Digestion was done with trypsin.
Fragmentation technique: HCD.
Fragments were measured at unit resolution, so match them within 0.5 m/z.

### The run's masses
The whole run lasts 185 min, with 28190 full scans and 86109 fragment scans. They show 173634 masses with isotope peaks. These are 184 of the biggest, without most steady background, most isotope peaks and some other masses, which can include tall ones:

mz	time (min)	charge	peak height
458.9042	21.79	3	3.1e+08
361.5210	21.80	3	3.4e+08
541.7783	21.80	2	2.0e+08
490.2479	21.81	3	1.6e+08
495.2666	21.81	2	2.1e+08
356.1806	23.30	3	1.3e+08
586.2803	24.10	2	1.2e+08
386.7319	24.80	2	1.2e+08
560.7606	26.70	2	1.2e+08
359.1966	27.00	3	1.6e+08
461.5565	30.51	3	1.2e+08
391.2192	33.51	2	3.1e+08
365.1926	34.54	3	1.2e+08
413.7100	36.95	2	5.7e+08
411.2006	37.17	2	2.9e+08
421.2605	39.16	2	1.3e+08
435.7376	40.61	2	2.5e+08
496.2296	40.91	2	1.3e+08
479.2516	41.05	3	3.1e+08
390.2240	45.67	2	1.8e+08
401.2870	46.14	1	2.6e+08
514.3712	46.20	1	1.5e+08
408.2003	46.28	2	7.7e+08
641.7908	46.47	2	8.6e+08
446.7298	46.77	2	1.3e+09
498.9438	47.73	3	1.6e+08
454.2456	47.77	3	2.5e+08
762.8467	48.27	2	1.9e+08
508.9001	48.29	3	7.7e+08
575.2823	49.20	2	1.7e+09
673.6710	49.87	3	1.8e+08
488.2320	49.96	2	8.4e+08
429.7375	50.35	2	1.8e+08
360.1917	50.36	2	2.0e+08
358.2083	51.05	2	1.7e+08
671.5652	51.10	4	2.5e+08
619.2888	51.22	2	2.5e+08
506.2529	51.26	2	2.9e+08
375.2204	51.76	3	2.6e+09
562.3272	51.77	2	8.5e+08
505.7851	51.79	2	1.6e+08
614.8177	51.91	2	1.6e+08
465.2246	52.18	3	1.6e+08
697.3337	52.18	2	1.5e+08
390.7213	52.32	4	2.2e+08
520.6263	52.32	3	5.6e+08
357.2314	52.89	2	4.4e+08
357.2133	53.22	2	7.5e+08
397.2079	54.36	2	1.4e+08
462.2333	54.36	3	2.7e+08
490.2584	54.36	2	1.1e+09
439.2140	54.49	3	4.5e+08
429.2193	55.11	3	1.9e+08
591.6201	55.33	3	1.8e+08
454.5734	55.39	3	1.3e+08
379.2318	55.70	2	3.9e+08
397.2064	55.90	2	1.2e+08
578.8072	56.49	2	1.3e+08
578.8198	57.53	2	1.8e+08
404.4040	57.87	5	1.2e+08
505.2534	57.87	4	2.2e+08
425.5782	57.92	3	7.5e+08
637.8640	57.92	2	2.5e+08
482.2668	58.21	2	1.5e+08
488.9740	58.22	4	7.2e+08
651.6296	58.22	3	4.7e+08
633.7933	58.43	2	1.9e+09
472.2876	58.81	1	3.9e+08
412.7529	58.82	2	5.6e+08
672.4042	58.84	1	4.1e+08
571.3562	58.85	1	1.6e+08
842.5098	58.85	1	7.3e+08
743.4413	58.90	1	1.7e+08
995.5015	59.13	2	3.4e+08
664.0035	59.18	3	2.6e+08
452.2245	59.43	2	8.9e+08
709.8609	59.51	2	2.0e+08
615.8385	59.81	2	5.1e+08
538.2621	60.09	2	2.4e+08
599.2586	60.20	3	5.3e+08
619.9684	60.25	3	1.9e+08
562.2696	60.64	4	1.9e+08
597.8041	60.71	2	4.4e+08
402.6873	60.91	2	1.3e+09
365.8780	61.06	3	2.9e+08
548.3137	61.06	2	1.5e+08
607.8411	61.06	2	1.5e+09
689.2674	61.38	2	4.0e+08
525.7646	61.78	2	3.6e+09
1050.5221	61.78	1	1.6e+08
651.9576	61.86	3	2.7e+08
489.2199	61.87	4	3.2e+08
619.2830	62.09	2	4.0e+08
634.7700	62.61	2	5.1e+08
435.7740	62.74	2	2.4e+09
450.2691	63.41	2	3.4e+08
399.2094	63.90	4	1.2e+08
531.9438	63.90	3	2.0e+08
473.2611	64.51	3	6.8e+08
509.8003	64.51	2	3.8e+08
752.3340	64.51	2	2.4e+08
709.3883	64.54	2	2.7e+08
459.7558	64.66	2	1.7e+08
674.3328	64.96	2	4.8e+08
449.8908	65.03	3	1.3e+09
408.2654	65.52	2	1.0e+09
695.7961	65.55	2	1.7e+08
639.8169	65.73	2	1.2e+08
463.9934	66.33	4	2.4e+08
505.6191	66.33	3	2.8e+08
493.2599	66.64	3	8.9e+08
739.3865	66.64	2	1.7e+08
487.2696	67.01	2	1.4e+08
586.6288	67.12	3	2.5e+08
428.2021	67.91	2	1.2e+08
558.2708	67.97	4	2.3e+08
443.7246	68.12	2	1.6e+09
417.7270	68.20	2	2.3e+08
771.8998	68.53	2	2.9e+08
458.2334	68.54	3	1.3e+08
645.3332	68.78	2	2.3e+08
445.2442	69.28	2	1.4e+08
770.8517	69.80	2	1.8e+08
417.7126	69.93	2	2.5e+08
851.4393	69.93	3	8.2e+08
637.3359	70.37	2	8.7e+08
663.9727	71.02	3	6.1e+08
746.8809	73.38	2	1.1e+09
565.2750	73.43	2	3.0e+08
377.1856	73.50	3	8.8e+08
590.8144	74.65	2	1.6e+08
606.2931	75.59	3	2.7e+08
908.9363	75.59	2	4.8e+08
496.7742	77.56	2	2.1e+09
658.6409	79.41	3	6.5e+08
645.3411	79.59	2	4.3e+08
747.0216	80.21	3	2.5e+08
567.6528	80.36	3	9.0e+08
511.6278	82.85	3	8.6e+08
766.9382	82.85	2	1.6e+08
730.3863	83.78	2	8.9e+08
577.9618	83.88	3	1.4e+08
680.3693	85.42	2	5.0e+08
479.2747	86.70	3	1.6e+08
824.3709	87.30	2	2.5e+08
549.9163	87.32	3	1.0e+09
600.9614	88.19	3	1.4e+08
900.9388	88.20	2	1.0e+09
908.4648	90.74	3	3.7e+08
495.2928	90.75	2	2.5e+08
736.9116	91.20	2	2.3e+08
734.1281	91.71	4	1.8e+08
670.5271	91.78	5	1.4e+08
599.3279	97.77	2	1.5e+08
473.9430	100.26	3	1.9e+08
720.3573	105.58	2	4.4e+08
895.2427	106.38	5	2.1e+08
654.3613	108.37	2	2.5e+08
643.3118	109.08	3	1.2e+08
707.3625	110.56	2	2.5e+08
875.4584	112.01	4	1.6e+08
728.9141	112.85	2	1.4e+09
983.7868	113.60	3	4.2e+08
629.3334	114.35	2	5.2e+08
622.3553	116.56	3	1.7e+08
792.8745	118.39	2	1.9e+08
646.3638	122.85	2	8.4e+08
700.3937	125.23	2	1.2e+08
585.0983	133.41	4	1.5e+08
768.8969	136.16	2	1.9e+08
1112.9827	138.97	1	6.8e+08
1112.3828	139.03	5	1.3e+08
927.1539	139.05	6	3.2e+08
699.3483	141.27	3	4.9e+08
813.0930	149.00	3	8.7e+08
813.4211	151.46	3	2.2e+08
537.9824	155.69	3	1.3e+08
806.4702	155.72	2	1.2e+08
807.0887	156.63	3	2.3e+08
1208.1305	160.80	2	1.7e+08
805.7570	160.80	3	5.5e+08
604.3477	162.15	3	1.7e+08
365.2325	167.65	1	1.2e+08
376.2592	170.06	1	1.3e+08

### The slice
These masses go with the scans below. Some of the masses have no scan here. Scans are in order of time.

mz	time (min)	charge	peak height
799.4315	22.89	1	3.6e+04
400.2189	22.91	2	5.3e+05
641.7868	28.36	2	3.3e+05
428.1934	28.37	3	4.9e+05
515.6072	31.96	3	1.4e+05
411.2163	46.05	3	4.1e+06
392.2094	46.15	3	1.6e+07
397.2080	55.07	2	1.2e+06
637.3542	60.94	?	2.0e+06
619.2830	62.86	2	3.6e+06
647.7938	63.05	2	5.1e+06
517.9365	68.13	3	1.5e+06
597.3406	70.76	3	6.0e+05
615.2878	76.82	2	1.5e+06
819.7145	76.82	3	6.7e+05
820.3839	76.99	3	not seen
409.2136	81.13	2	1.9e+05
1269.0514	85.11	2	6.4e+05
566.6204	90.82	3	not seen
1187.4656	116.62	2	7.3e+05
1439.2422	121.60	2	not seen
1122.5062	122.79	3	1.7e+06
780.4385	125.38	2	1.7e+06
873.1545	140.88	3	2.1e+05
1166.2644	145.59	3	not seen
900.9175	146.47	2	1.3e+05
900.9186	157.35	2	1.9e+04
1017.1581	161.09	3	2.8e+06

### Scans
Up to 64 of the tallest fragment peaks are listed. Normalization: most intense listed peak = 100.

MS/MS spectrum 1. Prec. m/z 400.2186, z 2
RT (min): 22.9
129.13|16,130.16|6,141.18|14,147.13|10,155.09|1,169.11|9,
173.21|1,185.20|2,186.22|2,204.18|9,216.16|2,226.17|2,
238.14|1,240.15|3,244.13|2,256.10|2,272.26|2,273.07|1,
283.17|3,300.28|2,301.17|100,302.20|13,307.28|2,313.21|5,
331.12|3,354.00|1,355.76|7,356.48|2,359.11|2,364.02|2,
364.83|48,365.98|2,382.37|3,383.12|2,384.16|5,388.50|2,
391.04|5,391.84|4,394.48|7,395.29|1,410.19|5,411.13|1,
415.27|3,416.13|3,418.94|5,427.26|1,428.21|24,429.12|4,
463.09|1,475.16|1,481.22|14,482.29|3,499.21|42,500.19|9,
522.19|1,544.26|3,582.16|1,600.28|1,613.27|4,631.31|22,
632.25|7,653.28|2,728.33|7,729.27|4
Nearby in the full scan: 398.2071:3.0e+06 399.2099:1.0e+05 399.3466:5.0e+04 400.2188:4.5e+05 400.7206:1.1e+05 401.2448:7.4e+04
Fragment matches: 301.17 is y3, 364.83 is y7²⁺, 499.21 is b5, 631.31 is y6, 129.13 is y1-H2O, 141.18 is a2, 481.22 is b5-H2O, 147.13 is y1, 500.19 is b5 M+1, 169.11 is b2, 204.18 is y2, 632.25 is y6 M+1, 728.33 is y7, 384.16 is b4, 613.27 is y6-H2O, 729.27 is y7 M+1, 283.17 is y3-H2O, 544.26 is y5
Putative peptide: APSKDPGK
Reliability: confident, 99%
Next best: nothing close

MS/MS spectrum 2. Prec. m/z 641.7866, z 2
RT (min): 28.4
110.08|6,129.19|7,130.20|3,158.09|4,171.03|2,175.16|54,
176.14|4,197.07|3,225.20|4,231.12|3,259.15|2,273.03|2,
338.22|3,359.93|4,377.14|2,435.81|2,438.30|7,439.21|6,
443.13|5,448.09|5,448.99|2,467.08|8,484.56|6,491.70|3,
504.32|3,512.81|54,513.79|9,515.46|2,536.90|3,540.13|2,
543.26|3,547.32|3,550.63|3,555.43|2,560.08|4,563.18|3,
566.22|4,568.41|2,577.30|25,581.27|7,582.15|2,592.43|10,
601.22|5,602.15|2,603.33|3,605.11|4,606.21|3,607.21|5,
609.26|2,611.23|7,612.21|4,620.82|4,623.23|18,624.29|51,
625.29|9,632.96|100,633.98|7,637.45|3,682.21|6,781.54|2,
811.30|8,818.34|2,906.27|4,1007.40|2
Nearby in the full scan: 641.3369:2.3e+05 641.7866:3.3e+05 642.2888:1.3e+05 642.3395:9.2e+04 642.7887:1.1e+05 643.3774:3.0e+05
Fragment matches: 632.96 is precursor-H2O²⁺, 175.16 is y1, 512.81 is y9²⁺, 577.30 is y10²⁺, 811.30 is y7, 611.23 is y5, 682.21 is y6, 601.22 is b5, 448.09 is y4, 906.27 is b8, 158.09 is y1-NH3, 612.21 is y5 M+1, 231.12 is a2, 259.15 is b2, 377.14 is y3, 602.15 is b5 M+1, 818.34 is b7-NH3, 273.03 is y2-NH3, 1007.40 is y9-NH3
Putative peptide: EEGREAYASDR
Reliability: confident, 99%
Next best: nothing close

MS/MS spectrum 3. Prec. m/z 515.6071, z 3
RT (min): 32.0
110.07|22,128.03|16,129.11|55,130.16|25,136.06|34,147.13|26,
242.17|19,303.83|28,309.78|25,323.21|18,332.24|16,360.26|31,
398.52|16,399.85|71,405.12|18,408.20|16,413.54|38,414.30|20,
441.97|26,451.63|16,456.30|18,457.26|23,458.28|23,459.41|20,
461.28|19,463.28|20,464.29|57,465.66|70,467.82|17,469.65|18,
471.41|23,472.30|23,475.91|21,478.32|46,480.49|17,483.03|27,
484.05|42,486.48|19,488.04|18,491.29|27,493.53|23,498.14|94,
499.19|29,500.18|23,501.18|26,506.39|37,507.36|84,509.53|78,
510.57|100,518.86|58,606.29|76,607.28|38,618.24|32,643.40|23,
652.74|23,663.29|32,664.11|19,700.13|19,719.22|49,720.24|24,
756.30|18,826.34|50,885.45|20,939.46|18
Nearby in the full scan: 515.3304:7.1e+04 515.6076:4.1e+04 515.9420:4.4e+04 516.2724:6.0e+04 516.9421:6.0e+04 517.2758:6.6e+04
Fragment matches: 509.53 is precursor-H2O³⁺, 606.29 is y5 or b5, 518.86 is y9²⁺, 129.11 is y1-H2O, 826.34 is b7, 719.22 is y6, 413.54 is b7²⁺, 136.06 is Y immonium, 663.29 is b6, 360.26 is y6²⁺, 303.83 is b5²⁺ or y5²⁺, 491.29 is b4-H2O, 501.18 is y4-H2O, 441.97 is y7²⁺, 147.13 is y1, 720.24 is y6 M+1, 110.07 is H immonium, 700.13 is b12²⁺, 939.46 is y8 or b8, 323.21 is b2 or b6-H2O²⁺, 332.24 is b6²⁺
Putative peptide: HK(+57.02)SVPGYLSEKDK
Reliability: tentative, 55%
Next best: H(+57.02)KSVPGYLSEKDK - doubtful, 20%
The peaks do not settle the modification site.

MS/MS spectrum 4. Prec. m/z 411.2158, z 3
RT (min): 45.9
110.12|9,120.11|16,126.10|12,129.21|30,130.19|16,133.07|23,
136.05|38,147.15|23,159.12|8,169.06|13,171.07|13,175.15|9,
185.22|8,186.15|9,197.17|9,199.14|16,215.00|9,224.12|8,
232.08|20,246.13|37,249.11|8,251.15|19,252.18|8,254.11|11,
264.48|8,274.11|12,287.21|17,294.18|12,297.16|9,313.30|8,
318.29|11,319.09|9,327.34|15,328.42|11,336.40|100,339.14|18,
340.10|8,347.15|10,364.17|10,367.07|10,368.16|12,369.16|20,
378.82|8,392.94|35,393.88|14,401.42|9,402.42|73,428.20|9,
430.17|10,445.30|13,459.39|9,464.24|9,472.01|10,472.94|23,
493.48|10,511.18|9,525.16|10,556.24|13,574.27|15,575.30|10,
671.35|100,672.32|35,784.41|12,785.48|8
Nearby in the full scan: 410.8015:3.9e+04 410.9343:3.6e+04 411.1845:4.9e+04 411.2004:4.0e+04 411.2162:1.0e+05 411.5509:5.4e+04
Fragment matches: 336.40 is y5²⁺, 671.35 is y5, 672.32 is y5 M+1, 392.94 is y6²⁺, 129.21 is y1-H2O, 147.15 is y1, 472.94 is y7²⁺, 199.14 is b2-H2O, 574.27 is y4, 445.30 is y3, 784.41 is y6, 430.17 is b4-H2O, 785.48 is y6 M+1
Putative peptide: ESAC(+57.02)LPEK(+57.02)LK
Reliability: leaning, 70%
Next best: nothing close

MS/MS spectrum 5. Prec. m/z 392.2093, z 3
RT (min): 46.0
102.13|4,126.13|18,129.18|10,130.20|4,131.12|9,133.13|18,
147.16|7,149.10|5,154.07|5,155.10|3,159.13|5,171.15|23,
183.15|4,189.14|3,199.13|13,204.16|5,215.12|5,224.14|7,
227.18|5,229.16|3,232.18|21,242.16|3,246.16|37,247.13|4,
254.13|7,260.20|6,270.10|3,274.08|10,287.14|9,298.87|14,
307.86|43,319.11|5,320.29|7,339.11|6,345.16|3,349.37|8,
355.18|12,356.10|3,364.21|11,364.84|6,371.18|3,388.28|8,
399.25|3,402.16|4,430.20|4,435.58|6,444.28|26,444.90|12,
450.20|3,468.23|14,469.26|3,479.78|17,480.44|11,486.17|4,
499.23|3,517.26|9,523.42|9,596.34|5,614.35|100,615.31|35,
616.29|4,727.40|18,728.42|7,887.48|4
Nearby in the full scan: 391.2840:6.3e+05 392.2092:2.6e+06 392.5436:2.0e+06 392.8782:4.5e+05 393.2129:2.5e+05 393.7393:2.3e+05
Fragment matches: 614.35 is y5, 307.86 is y5²⁺, 615.31 is y5 M+1, 444.28 is y7²⁺, 727.40 is y6, 479.78 is y8²⁺, 298.87 is y5-H2O²⁺, 199.13 is b2-H2O, 355.18 is y6-H2O²⁺, 364.21 is y6²⁺, 129.18 is y1-H2O, 517.26 is y4, 523.42 is y9²⁺, 349.37 is y9³⁺, 388.28 is y3, 147.16 is y1, 728.42 is y6 M+1, 887.48 is y7, 371.18 is y3-NH3, 270.10 is b3-H2O, 242.16 is y2-H2O, 499.23 is y4-H2O
Putative peptide: ESAC(+57.02)LPEKLK
Reliability: confident, 99%
Next best: nothing close

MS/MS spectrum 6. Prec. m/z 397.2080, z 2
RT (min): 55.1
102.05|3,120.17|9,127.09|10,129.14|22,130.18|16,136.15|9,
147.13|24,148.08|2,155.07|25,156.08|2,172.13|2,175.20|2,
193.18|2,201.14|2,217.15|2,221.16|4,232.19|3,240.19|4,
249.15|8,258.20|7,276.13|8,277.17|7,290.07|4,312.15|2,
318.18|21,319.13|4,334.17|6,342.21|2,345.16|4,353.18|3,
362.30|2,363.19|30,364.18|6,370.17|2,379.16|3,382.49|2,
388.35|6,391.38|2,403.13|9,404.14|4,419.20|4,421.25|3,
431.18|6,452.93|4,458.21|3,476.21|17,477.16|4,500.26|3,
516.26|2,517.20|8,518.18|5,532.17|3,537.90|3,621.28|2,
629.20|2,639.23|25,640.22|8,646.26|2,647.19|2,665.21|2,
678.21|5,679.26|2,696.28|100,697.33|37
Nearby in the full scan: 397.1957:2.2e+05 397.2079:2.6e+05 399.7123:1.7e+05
Fragment matches: 696.28 is y6, 697.33 is y6 M+1, 363.19 is y3, 155.07 is b2, 639.23 is y5, 147.13 is y1, 129.14 is y1-H2O, 318.18 is b3, 476.21 is y4, 127.09 is a2, 136.15 is Y immonium, 276.13 is y2, 640.22 is y5 M+1, 258.20 is y2-H2O, 431.18 is b4, 364.18 is y3 M+1, 290.07 is a3, 477.16 is y4 M+1, 345.16 is y3-H2O, 458.21 is y4-H2O, 500.26 is b5-H2O, 647.19 is b6, 621.28 is y5-H2O
Putative peptide: PGYLSEK
Reliability: confident, 99%
Next best: nothing close

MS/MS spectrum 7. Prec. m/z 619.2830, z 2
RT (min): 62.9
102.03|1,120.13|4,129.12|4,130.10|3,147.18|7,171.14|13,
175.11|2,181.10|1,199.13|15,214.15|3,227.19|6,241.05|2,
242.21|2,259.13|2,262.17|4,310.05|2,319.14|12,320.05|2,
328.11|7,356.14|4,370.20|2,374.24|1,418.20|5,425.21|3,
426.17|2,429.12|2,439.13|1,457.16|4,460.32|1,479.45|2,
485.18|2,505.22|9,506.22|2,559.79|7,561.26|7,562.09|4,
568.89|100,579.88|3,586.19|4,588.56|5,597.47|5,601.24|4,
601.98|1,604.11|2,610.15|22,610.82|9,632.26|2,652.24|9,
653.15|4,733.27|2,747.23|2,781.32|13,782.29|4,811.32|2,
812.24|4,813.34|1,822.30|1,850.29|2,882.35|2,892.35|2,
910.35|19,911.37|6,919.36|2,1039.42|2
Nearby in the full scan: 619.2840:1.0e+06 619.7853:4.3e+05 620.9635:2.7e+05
Fragment matches: 568.89 is y10²⁺, 610.15 is precursor-H2O²⁺, 910.35 is y8, 199.13 is b2, 171.14 is a2, 781.32 is y7, 319.14 is y3, 652.24 is y6, 505.22 is y5, 328.11 is b3, 147.18 is y1, 911.37 is y8 M+1, 418.20 is y4, 129.12 is y1-H2O, 457.16 is b4, 782.29 is y7 M+1, 120.13 is F immonium, 586.19 is b5, 653.15 is y6 M+1, 262.17 is y2, 733.27 is b6, 892.35 is y8-H2O, 919.36 is b8, 506.22 is y5 M+1
Putative peptide: TPEEEFSVGDK
Reliability: confident, 99%
Next best: nothing close

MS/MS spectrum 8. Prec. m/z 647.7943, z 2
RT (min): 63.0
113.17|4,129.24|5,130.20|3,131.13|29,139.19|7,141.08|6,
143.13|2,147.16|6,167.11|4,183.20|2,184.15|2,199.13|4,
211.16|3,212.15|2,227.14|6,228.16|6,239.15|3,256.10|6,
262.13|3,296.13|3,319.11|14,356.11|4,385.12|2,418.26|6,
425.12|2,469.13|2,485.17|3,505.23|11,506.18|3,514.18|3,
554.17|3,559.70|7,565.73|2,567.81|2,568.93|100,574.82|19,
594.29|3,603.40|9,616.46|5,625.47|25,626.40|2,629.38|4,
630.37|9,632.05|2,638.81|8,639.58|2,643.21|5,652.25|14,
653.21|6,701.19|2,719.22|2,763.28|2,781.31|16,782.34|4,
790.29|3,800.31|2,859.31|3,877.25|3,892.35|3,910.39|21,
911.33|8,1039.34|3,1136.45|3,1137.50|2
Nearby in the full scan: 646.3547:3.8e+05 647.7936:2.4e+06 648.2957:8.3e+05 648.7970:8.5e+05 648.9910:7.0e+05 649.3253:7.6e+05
Against scan 7, the neutral mass is about 57.02 Da heavier. The peaks in common include scan 7's y2, y3, y4, y5, y6, y7, y8 and y10²⁺. Moved by the same mass: that scan's b2 to 256.10, b3 to 385.12, b4 to 514.18, b5 to 643.21, b6 to 790.29.
Fragment matches: 568.93 is y10²⁺, 131.13 is a1, 910.39 is y8, 781.31 is y7, 319.11 is y3, 652.25 is y6, 505.23 is y5, 638.81 is precursor-H2O²⁺, 911.33 is y8 M+1, 418.26 is y4, 256.10 is b2, 147.16 is y1, 653.21 is y6 M+1, 643.21 is b5, 782.34 is y7 M+1, 1136.45 is y10, 262.13 is y2, 506.18 is y5 M+1, 892.35 is y8-H2O, 859.31 is b7-H2O, 790.29 is b6, 1039.34 is y9, 514.18 is b4, 877.25 is b7, 763.28 is y7-H2O, 385.12 is b3, 1137.50 is y10 M+1
Putative peptide: (+57.02)-TPEEEFSVGDK
Reliability: fairly confident, 90%
Next best: nothing close

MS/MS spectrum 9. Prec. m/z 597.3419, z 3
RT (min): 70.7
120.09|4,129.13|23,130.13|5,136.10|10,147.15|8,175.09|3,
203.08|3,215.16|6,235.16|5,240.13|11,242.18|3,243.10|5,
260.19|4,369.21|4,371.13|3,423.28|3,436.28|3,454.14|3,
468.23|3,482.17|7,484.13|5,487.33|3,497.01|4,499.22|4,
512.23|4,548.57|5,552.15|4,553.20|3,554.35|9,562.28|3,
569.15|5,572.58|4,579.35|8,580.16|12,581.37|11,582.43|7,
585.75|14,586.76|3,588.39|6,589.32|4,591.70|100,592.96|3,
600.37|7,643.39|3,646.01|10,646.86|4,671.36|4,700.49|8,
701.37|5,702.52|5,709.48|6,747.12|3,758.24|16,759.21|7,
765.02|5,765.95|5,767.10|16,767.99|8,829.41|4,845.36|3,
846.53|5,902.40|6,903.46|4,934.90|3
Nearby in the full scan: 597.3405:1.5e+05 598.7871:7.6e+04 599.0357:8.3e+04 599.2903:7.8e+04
Fragment matches: 591.70 is precursor-H2O³⁺, 129.13 is y1-H2O, 767.10 is y14²⁺, 240.13 is b2-H2O, 136.10 is Y immonium, 646.01 is y12²⁺, 554.35 is y15³⁺, 700.49 is b13-H2O²⁺, 147.15 is y1, 482.17 is b4-H2O, 600.37 is y5, 902.40 is y9, 709.48 is b13²⁺, 702.52 is y13²⁺, 260.19 is y2, 671.36 is y6, 903.46 is y9 M+1, 845.36 is y8, 423.28 is y8²⁺, 487.33 is y4
Putative peptide: EKELKPYGSSAINILK
Reliability: confident, 99%
Next best: nothing close

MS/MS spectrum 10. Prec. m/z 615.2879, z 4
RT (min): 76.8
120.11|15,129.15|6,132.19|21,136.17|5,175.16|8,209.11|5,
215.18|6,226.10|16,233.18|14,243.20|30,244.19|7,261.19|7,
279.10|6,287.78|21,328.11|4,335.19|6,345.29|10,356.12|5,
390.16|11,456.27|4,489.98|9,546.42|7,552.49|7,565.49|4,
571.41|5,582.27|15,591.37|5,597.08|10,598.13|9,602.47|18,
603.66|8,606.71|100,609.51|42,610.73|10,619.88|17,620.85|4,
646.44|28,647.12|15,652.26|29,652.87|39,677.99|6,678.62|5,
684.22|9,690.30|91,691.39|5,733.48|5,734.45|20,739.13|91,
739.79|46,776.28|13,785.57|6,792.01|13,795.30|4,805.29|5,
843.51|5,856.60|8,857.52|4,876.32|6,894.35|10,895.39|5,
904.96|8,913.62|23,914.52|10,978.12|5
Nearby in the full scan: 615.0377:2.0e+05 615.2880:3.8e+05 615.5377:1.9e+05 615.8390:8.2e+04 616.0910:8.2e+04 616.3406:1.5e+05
Fragment matches: 739.13 is y18³⁺, 690.30 is y17³⁺, 609.51 is y15³⁺, 243.20 is b2, 913.62 is y15²⁺, 287.78 is y4²⁺, 734.45 is y12²⁺, 619.88 is y10²⁺, 226.10 is b2-NH3, 120.11 is F immonium, 792.01 is y13²⁺, 390.16 is b3, 345.29 is y5²⁺, 489.98 is y12³⁺, 856.60 is y14²⁺, 175.16 is y1, 215.18 is a2, 978.12 is y16²⁺
Putative peptide: NQFLENEDTKFSLSDDQRDR at M+1
Reliability: confident, 99%
Next best: nothing close

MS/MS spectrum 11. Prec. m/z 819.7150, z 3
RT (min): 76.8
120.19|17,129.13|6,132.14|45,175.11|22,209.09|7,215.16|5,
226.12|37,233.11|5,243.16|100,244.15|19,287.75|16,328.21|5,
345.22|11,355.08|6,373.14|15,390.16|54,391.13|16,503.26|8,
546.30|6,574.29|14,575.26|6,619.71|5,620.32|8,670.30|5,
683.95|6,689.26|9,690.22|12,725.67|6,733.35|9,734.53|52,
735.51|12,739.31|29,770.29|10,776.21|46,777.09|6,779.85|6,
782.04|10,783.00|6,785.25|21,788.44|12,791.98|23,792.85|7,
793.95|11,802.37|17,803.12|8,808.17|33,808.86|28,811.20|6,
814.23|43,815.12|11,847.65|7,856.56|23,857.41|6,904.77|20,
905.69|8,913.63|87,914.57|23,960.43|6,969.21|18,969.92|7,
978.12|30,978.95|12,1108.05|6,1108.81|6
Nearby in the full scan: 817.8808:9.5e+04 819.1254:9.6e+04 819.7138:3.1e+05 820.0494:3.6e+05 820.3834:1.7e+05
Fragment matches: 243.16 is b2, 913.63 is y15²⁺, 390.16 is b3, 734.53 is y12²⁺, 226.12 is b2-NH3, 978.12 is y16²⁺, 739.31 is y18³⁺, 856.56 is y14²⁺, 791.98 is y13²⁺, 175.11 is y1, 120.19 is F immonium, 391.13 is b3 M+1, 287.75 is y4²⁺, 373.14 is b3-NH3, 574.29 is y4, 690.22 is y17³⁺, 345.22 is y5²⁺, 782.04 is y19³⁺, 689.26 is y5, 503.26 is b4, 1108.05 is y18²⁺, 575.26 is y4 M+1, 215.16 is a2, 619.71 is y10²⁺
Putative peptide: NQFLENEDTKFSLSDDQRDR
Reliability: confident, 99%
Next best: nothing close

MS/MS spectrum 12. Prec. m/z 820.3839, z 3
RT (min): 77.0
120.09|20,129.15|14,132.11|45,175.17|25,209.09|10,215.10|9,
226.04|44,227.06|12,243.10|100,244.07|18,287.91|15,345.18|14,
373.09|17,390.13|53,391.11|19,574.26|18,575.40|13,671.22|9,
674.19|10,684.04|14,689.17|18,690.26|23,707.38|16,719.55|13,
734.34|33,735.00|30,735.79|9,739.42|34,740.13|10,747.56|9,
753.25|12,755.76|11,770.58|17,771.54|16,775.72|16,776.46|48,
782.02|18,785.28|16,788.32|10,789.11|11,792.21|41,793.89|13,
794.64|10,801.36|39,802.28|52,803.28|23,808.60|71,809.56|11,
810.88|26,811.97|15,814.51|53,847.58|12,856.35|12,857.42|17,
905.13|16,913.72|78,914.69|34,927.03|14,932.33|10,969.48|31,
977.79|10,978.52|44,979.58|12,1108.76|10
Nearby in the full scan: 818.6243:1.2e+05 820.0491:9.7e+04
Fragment matches: 243.10 is b2, 913.72 is y15²⁺, 390.13 is b3, 226.04 is b2-NH3, 792.21 is y13²⁺, 739.42 is y18³⁺, 734.34 is y12²⁺, 175.17 is y1, 690.26 is y17³⁺, 120.09 is F immonium, 391.11 is b3 M+1, 782.02 is y19³⁺, 689.17 is y5, 574.26 is y4, 857.42 is b7-H2O, 373.09 is b3-NH3, 287.91 is y4²⁺, 345.18 is y5²⁺, 684.04 is y11²⁺ or b11²⁺, 856.35 is y14²⁺, 977.79 is y16²⁺, 215.10 is a2, 671.22 is y5-H2O
Putative peptide: NQFLENEDTKFSLSDDQRDR at M+2
Reliability: confident, 98%
Next best: nothing close

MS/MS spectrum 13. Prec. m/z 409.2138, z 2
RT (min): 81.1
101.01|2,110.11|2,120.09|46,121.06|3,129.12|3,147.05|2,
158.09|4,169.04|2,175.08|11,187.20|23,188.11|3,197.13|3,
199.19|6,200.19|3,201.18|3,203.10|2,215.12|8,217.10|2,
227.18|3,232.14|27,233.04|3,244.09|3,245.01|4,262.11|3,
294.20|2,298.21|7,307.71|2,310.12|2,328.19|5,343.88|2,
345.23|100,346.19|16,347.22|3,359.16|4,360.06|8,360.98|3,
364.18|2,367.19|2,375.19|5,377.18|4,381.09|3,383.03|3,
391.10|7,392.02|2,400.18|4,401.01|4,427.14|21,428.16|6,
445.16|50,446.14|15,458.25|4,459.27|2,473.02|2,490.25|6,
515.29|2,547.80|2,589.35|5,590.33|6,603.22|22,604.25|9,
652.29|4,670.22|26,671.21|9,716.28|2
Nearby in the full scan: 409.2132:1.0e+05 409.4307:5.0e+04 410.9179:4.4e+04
Fragment matches: 345.23 is b3, 129.12 is y1-H2O, 147.05 is y1
Putative peptide: WGTTQPK
Reliability: doubtful, 35%
Next best: nothing close

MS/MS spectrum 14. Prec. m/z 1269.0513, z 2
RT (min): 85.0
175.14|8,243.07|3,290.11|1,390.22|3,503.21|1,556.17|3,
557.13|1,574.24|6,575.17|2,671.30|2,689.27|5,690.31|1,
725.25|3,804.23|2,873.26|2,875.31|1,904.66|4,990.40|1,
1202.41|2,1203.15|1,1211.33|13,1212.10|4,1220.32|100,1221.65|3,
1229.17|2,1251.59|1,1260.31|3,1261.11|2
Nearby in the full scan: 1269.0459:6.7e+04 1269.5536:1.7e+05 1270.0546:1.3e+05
Fragment matches: 1220.32 is precursor-H3PO4²⁺, 175.14 is y1, 574.24 is y4, 689.27 is y5, 904.66 is y15-H3PO4²⁺, 556.17 is y4-H2O, 243.07 is b2, 390.22 is b3, 725.25 is y12-H3PO4²⁺, 1202.41 is b10-NH3, 671.30 is y5-H2O, 804.23 is y6, 575.17 is y4 M+1, 873.26 is y7-H3PO4, 875.31 is b7, 503.21 is b4, 690.31 is y5 M+1, 290.11 is y2, 990.40 is b8, 557.13 is y4-H2O M+1
Putative peptide: NQFLENEDTKFSLS(+79.97)DDQRDR
Reliability: tentative, 45%
Next best: NQFLENEDTKFS(+79.97)LSDDQRDR - doubtful, 30%; NQFLENEDT(+79.97)KFSLSDDQRDR - doubtful, 20%
The peaks do not settle the modification site.

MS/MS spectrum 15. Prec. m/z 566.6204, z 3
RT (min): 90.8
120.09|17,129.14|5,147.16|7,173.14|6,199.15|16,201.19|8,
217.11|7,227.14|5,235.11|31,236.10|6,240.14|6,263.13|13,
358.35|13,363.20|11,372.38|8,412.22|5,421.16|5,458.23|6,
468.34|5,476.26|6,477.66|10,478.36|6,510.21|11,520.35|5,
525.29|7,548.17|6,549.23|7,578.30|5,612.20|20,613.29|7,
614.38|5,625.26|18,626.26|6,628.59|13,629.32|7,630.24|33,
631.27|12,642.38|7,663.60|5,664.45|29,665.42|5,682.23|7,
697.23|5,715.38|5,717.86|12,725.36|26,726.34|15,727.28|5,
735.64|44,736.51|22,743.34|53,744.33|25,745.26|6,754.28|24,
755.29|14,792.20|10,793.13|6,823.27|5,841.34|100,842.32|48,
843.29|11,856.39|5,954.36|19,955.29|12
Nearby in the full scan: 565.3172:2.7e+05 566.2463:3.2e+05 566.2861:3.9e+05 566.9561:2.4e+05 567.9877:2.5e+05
Fragment matches: 841.34 is y7, 743.34 is b7, 842.32 is y7 M+1, 630.24 is b6, 725.36 is b7-H2O, 744.33 is b7 M+1, 754.28 is y6, 612.20 is b6-H2O, 954.36 is y8, 625.26 is y5, 120.09 is F immonium, 726.34 is b7-H2O M+1, 755.29 is y6 M+1, 631.27 is b6 M+1, 955.29 is y8 M+1, 510.21 is y4, 363.20 is y3, 477.66 is y8²⁺, 372.38 is b7²⁺, 147.16 is y1, 476.26 is b4, 626.26 is y5 M+1, 240.14 is b2-H2O, 458.23 is b4-H2O, 421.16 is y7²⁺, 823.27 is y7-H2O, 856.39 is b8, 129.14 is y1-H2O
Putative peptide: EKAFPGIISEDFSEK at M+1
Reliability: confident, 99%
Next best: nothing close

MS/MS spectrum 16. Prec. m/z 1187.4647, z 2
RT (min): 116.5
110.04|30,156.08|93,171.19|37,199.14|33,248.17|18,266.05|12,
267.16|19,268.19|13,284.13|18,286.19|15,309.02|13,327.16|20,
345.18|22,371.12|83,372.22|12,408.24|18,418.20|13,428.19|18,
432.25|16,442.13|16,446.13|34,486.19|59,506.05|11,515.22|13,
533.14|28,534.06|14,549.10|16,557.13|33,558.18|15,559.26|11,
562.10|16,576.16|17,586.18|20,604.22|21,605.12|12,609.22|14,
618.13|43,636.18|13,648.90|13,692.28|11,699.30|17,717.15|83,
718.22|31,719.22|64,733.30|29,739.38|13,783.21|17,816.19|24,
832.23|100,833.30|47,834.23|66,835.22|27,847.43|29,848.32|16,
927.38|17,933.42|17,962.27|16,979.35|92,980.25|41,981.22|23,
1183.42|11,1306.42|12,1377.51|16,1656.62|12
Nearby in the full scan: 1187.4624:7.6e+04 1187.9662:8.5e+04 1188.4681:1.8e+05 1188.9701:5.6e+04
Fragment matches: 832.23 is y7, 156.08 is y1, 979.35 is y8, 371.12 is y3, 717.15 is y6, 834.23 is b8, 719.22 is b7, 486.19 is y4, 833.30 is y7 M+1, 980.25 is y8 M+1, 171.19 is a2, 446.13 is b4, 557.13 is y5, 199.14 is b2, 718.22 is y6 M+1, 110.04 is H immonium, 533.14 is b5, 835.22 is b8 M+1, 816.19 is b8-H2O, 604.22 is b6, 586.18 is b6-H2O, 284.13 is y2, 428.19 is b4-H2O, 699.30 is y6-H2O, 576.16 is a6, 962.27 is y8-NH3, 1377.51 is y12, 286.19 is b3, 558.18 is y5 M+1, 418.20 is a4, 515.22 is b5-H2O, 266.05 is y2-H2O, 1306.42 is y11, 372.22 is y3 M+1, 1183.42 is b11
Putative peptide: TPSC(+57.02)SADDYADLVFDC(+57.02)ADSQH
Reliability: confident, 99%
Next best: nothing close

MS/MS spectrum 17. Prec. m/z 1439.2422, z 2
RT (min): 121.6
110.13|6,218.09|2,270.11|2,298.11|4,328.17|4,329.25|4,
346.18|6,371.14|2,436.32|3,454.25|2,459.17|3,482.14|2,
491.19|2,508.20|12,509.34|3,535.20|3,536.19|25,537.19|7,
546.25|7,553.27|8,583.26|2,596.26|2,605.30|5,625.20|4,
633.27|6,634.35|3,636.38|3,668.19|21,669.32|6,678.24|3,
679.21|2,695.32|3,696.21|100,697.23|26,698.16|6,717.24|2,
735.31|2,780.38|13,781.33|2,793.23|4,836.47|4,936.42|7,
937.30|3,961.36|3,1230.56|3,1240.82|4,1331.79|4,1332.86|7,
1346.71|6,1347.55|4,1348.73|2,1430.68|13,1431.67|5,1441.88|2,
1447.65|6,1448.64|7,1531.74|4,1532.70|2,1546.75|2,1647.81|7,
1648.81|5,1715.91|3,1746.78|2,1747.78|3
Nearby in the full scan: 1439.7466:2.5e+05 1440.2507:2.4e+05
Fragment matches: 696.21 is b6, 697.23 is b6 M+1, 536.19 is b5, 668.19 is a6, 780.38 is y7, 508.20 is a5, 936.42 is y9, 1647.81 is y16, 546.25 is y5, 537.19 is b5 M+1, 346.18 is y3, 633.27 is y6, 1346.71 is y13, 1447.65 is y14, 110.13 is H immonium, 1648.81 is y16 M+1, 1531.74 is b15, 793.23 is b7, 1347.55 is y13 M+1, 328.17 is y3-H2O, 459.17 is y4, 937.30 is y9 M+1, 1747.78 is y17 M+1, 634.35 is y6 M+1, 678.24 is b6-H2O, 961.36 is b9, 1715.91 is b17, 1230.56 is b12, 1746.78 is y17, 1546.75 is y15, 1532.70 is b15 M+1, 781.33 is y7 M+1, 371.14 is a4, 218.09 is y2
Putative peptide: VDALHC(+57.02)PPAAVVTVTPSPEGVFSSLQAK
Reliability: confident, 99%
Next best: nothing close

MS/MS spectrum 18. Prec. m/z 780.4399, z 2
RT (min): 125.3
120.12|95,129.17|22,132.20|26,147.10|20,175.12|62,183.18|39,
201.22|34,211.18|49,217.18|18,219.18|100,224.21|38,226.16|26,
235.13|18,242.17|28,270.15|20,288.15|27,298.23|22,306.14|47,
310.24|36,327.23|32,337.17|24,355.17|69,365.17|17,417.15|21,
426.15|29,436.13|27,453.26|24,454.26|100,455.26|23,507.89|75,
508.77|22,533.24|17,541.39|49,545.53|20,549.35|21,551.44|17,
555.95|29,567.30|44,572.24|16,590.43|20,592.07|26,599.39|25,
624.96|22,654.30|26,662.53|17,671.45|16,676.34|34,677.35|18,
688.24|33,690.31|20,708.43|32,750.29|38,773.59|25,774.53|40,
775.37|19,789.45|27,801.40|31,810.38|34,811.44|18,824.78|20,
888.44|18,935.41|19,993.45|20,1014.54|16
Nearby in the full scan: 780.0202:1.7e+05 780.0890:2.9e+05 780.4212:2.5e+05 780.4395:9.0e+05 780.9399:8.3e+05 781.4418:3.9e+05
Fragment matches: 219.18 is y2, 454.26 is b5, 120.12 is F immonium, 355.17 is b4, 306.14 is y3, 567.30 is b6, 750.29 is y7, 810.38 is b8, 708.43 is y13²⁺, 327.23 is a4, 426.15 is a5, 242.17 is b3, 288.15 is y3-H2O, 436.13 is b5-H2O, 132.20 is y1, 337.17 is b4-H2O, 453.26 is y4, 455.26 is b5 M+1, 549.35 is b6-H2O, 993.45 is y9, 811.44 is b8 M+1, 671.45 is b13²⁺
Putative peptide: GSPLVLKDPSLFSSL
Reliability: confident, 99%
Next best: nothing close

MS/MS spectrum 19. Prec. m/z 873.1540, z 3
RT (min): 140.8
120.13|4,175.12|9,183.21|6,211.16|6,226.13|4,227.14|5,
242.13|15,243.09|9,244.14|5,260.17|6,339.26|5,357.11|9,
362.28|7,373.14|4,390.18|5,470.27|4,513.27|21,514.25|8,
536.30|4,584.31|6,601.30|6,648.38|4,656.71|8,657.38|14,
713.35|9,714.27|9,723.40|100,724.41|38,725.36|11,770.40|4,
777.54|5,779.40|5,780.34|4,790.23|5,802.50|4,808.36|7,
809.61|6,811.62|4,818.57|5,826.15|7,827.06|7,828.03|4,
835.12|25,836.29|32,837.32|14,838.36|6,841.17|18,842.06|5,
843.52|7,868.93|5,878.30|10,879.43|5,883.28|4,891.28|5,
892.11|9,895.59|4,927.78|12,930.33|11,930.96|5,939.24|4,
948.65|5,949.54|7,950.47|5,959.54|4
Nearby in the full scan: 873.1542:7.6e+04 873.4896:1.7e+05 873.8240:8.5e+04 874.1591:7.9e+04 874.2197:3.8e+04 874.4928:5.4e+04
Fragment matches: 723.40 is y6, 724.41 is y6 M+1, 836.29 is y7, 835.12 is b15²⁺, 513.27 is y4, 242.13 is b2, 837.32 is y7 M+1, 175.12 is y1, 713.35 is b13²⁺, 656.71 is b12²⁺, 514.25 is y4 M+1, 949.54 is y8, 584.31 is b5, 777.54 is b14²⁺, 120.13 is F immonium, 802.50 is y14²⁺
Putative peptide: LQEGRPEFGGLQLQDLLPLPLQR
Reliability: confident, 98%
Next best: nothing close

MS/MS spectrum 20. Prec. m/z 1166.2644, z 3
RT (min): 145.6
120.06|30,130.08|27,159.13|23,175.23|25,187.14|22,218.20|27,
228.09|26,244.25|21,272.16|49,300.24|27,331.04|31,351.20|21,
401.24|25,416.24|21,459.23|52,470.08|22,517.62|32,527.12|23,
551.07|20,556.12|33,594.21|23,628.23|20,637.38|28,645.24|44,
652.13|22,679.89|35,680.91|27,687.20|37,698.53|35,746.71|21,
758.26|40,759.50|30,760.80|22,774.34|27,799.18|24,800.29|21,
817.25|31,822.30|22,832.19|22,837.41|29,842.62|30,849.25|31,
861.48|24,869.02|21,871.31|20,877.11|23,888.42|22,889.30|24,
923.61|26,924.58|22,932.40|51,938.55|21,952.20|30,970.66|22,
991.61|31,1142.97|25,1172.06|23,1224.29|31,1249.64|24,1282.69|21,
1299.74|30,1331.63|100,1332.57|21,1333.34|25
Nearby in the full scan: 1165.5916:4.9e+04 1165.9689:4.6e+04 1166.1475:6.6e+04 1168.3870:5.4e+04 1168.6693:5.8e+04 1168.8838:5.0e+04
Fragment matches: 272.16 is y2, 645.24 is b11²⁺, 687.20 is y6 or b6, 774.34 is y7, 175.23 is y1, 527.12 is y5, 888.42 is y8, 871.31 is y8-NH3
Putative peptide: IHIPEPDLRSMVSPVPSPTGTISVPNSC(+57.02)PASPR at M+1
Reliability: tentative, 40%
Next best: nothing close

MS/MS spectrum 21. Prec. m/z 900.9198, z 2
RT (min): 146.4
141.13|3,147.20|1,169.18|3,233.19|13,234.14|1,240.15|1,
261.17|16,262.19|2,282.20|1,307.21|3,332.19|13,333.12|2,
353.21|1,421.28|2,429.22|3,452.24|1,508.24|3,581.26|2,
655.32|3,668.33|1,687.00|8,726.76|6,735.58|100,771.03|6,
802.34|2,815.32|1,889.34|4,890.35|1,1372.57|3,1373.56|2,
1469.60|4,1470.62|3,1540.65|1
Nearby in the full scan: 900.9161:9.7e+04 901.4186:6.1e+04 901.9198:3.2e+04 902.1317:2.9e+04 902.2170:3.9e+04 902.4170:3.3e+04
Fragment matches: 735.58 is y13²⁺, 261.17 is b2, 233.19 is a2, 332.19 is b3, 687.00 is y12²⁺, 771.03 is y14²⁺, 1469.60 is y13, 889.34 is y7, 655.32 is y5, 307.21 is y2, 429.22 is b4, 1470.62 is y13 M+1, 1372.57 is y12, 421.28 is y3, 1373.56 is y12 M+1, 802.34 is y6, 147.20 is y1, 890.35 is y7 M+1
Putative peptide: PYAPPSGLESFFSNC(+57.02)K
Reliability: confident, 99%
Next best: nothing close

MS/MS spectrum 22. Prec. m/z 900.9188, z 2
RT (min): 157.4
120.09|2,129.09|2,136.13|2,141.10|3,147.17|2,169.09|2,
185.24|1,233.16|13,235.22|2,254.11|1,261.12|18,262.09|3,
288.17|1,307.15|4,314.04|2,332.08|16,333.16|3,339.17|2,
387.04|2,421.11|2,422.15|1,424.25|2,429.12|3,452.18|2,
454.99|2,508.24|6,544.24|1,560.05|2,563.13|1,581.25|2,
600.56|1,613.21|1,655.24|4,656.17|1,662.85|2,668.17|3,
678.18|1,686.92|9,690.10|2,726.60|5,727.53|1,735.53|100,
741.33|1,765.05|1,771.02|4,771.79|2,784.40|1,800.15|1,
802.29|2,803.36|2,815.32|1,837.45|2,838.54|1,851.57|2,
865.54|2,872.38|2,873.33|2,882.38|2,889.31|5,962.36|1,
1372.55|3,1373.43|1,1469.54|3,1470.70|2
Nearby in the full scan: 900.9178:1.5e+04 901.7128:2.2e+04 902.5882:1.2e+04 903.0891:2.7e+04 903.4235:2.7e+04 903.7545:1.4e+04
The same precursor as scan 21, but 11 min later. Recurring here: that scan's y5, y6, y7, y12, y12²⁺, y13, y13²⁺ and y14²⁺.
Fragment matches: 735.53 is y13²⁺, 261.12 is b2, 332.08 is b3, 233.16 is a2, 686.92 is y12²⁺, 889.31 is y7, 307.15 is y2, 655.24 is y5, 771.02 is y14²⁺, 429.12 is b4, 1469.54 is y13, 1372.55 is y12, 1470.70 is y13 M+1, 421.11 is y3, 129.09 is y1-H2O, 802.29 is y6, 1373.43 is y12 M+1, 656.17 is y5 M+1
Putative peptide: PYAPPSGLESFFSNC(+57.02)K
Reliability: confident, 99%
Next best: nothing close

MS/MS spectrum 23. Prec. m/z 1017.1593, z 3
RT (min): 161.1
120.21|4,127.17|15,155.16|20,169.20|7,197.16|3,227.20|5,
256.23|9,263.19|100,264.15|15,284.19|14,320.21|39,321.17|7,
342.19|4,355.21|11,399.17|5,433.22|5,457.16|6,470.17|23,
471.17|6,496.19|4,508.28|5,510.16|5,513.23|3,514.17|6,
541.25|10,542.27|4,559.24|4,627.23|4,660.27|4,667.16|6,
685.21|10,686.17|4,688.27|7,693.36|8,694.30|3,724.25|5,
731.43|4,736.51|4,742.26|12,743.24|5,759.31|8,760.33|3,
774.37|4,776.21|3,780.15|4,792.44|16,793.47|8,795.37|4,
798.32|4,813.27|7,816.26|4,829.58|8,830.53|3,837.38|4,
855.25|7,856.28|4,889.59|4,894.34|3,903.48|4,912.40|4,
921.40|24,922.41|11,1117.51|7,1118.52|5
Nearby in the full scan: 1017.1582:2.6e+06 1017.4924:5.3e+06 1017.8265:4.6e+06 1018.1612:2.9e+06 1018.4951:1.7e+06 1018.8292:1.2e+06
Fragment matches: 263.19 is y2, 320.21 is y3, 921.40 is b9, 792.44 is b8, 922.41 is b9 M+1, 793.47 is b8 M+1, 693.36 is b7, 829.58 is b16²⁺, 508.28 is b5, 433.22 is y4, 774.37 is b8-H2O, 120.21 is F immonium, 736.51 is b14²⁺, 694.30 is b7 M+1
Putative peptide: GLSHLGQVEPVPWADAFAGPEDDLDLGPF
Reliability: fairly confident, 90%
Next best: nothing close

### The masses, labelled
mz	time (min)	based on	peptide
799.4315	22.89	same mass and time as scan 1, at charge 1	APSKDPGK
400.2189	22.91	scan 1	APSKDPGK
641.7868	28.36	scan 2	EEGREAYASDR
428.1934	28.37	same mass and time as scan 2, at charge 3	EEGREAYASDR
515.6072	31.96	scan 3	HK(+57.02)SVPGYLSEKDK (uncertain)
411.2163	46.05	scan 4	ESAC(+57.02)LPEK(+57.02)LK (uncertain)
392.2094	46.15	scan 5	ESAC(+57.02)LPEKLK
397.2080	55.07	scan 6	PGYLSEK
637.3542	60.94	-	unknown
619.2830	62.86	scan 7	TPEEEFSVGDK
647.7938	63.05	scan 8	(+57.02)-TPEEEFSVGDK
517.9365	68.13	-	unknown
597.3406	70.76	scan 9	EKELKPYGSSAINILK
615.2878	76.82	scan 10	NQFLENEDTKFSLSDDQRDR at M+1
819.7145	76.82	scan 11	NQFLENEDTKFSLSDDQRDR
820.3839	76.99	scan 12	NQFLENEDTKFSLSDDQRDR at M+2
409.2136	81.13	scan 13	WGTTQPK (only a guess)
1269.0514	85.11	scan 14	NQFLENEDTKFSLS(+79.97)DDQRDR (site uncertain)
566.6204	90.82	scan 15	EKAFPGIISEDFSEK at M+1
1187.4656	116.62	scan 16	TPSC(+57.02)SADDYADLVFDC(+57.02)ADSQH
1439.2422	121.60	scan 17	VDALHC(+57.02)PPAAVVTVTPSPEGVFSSLQAK
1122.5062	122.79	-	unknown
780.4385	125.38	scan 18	GSPLVLKDPSLFSSL
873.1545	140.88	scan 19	LQEGRPEFGGLQLQDLLPLPLQR
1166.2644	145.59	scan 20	IHIPEPDLRSMVSPVPSPTGTISVPNSC(+57.02)PASPR at M+1 (only a guess)
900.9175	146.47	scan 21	PYAPPSGLESFFSNC(+57.02)K
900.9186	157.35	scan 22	PYAPPSGLESFFSNC(+57.02)K
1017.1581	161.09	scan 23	GLSHLGQVEPVPWADAFAGPEDDLDLGPF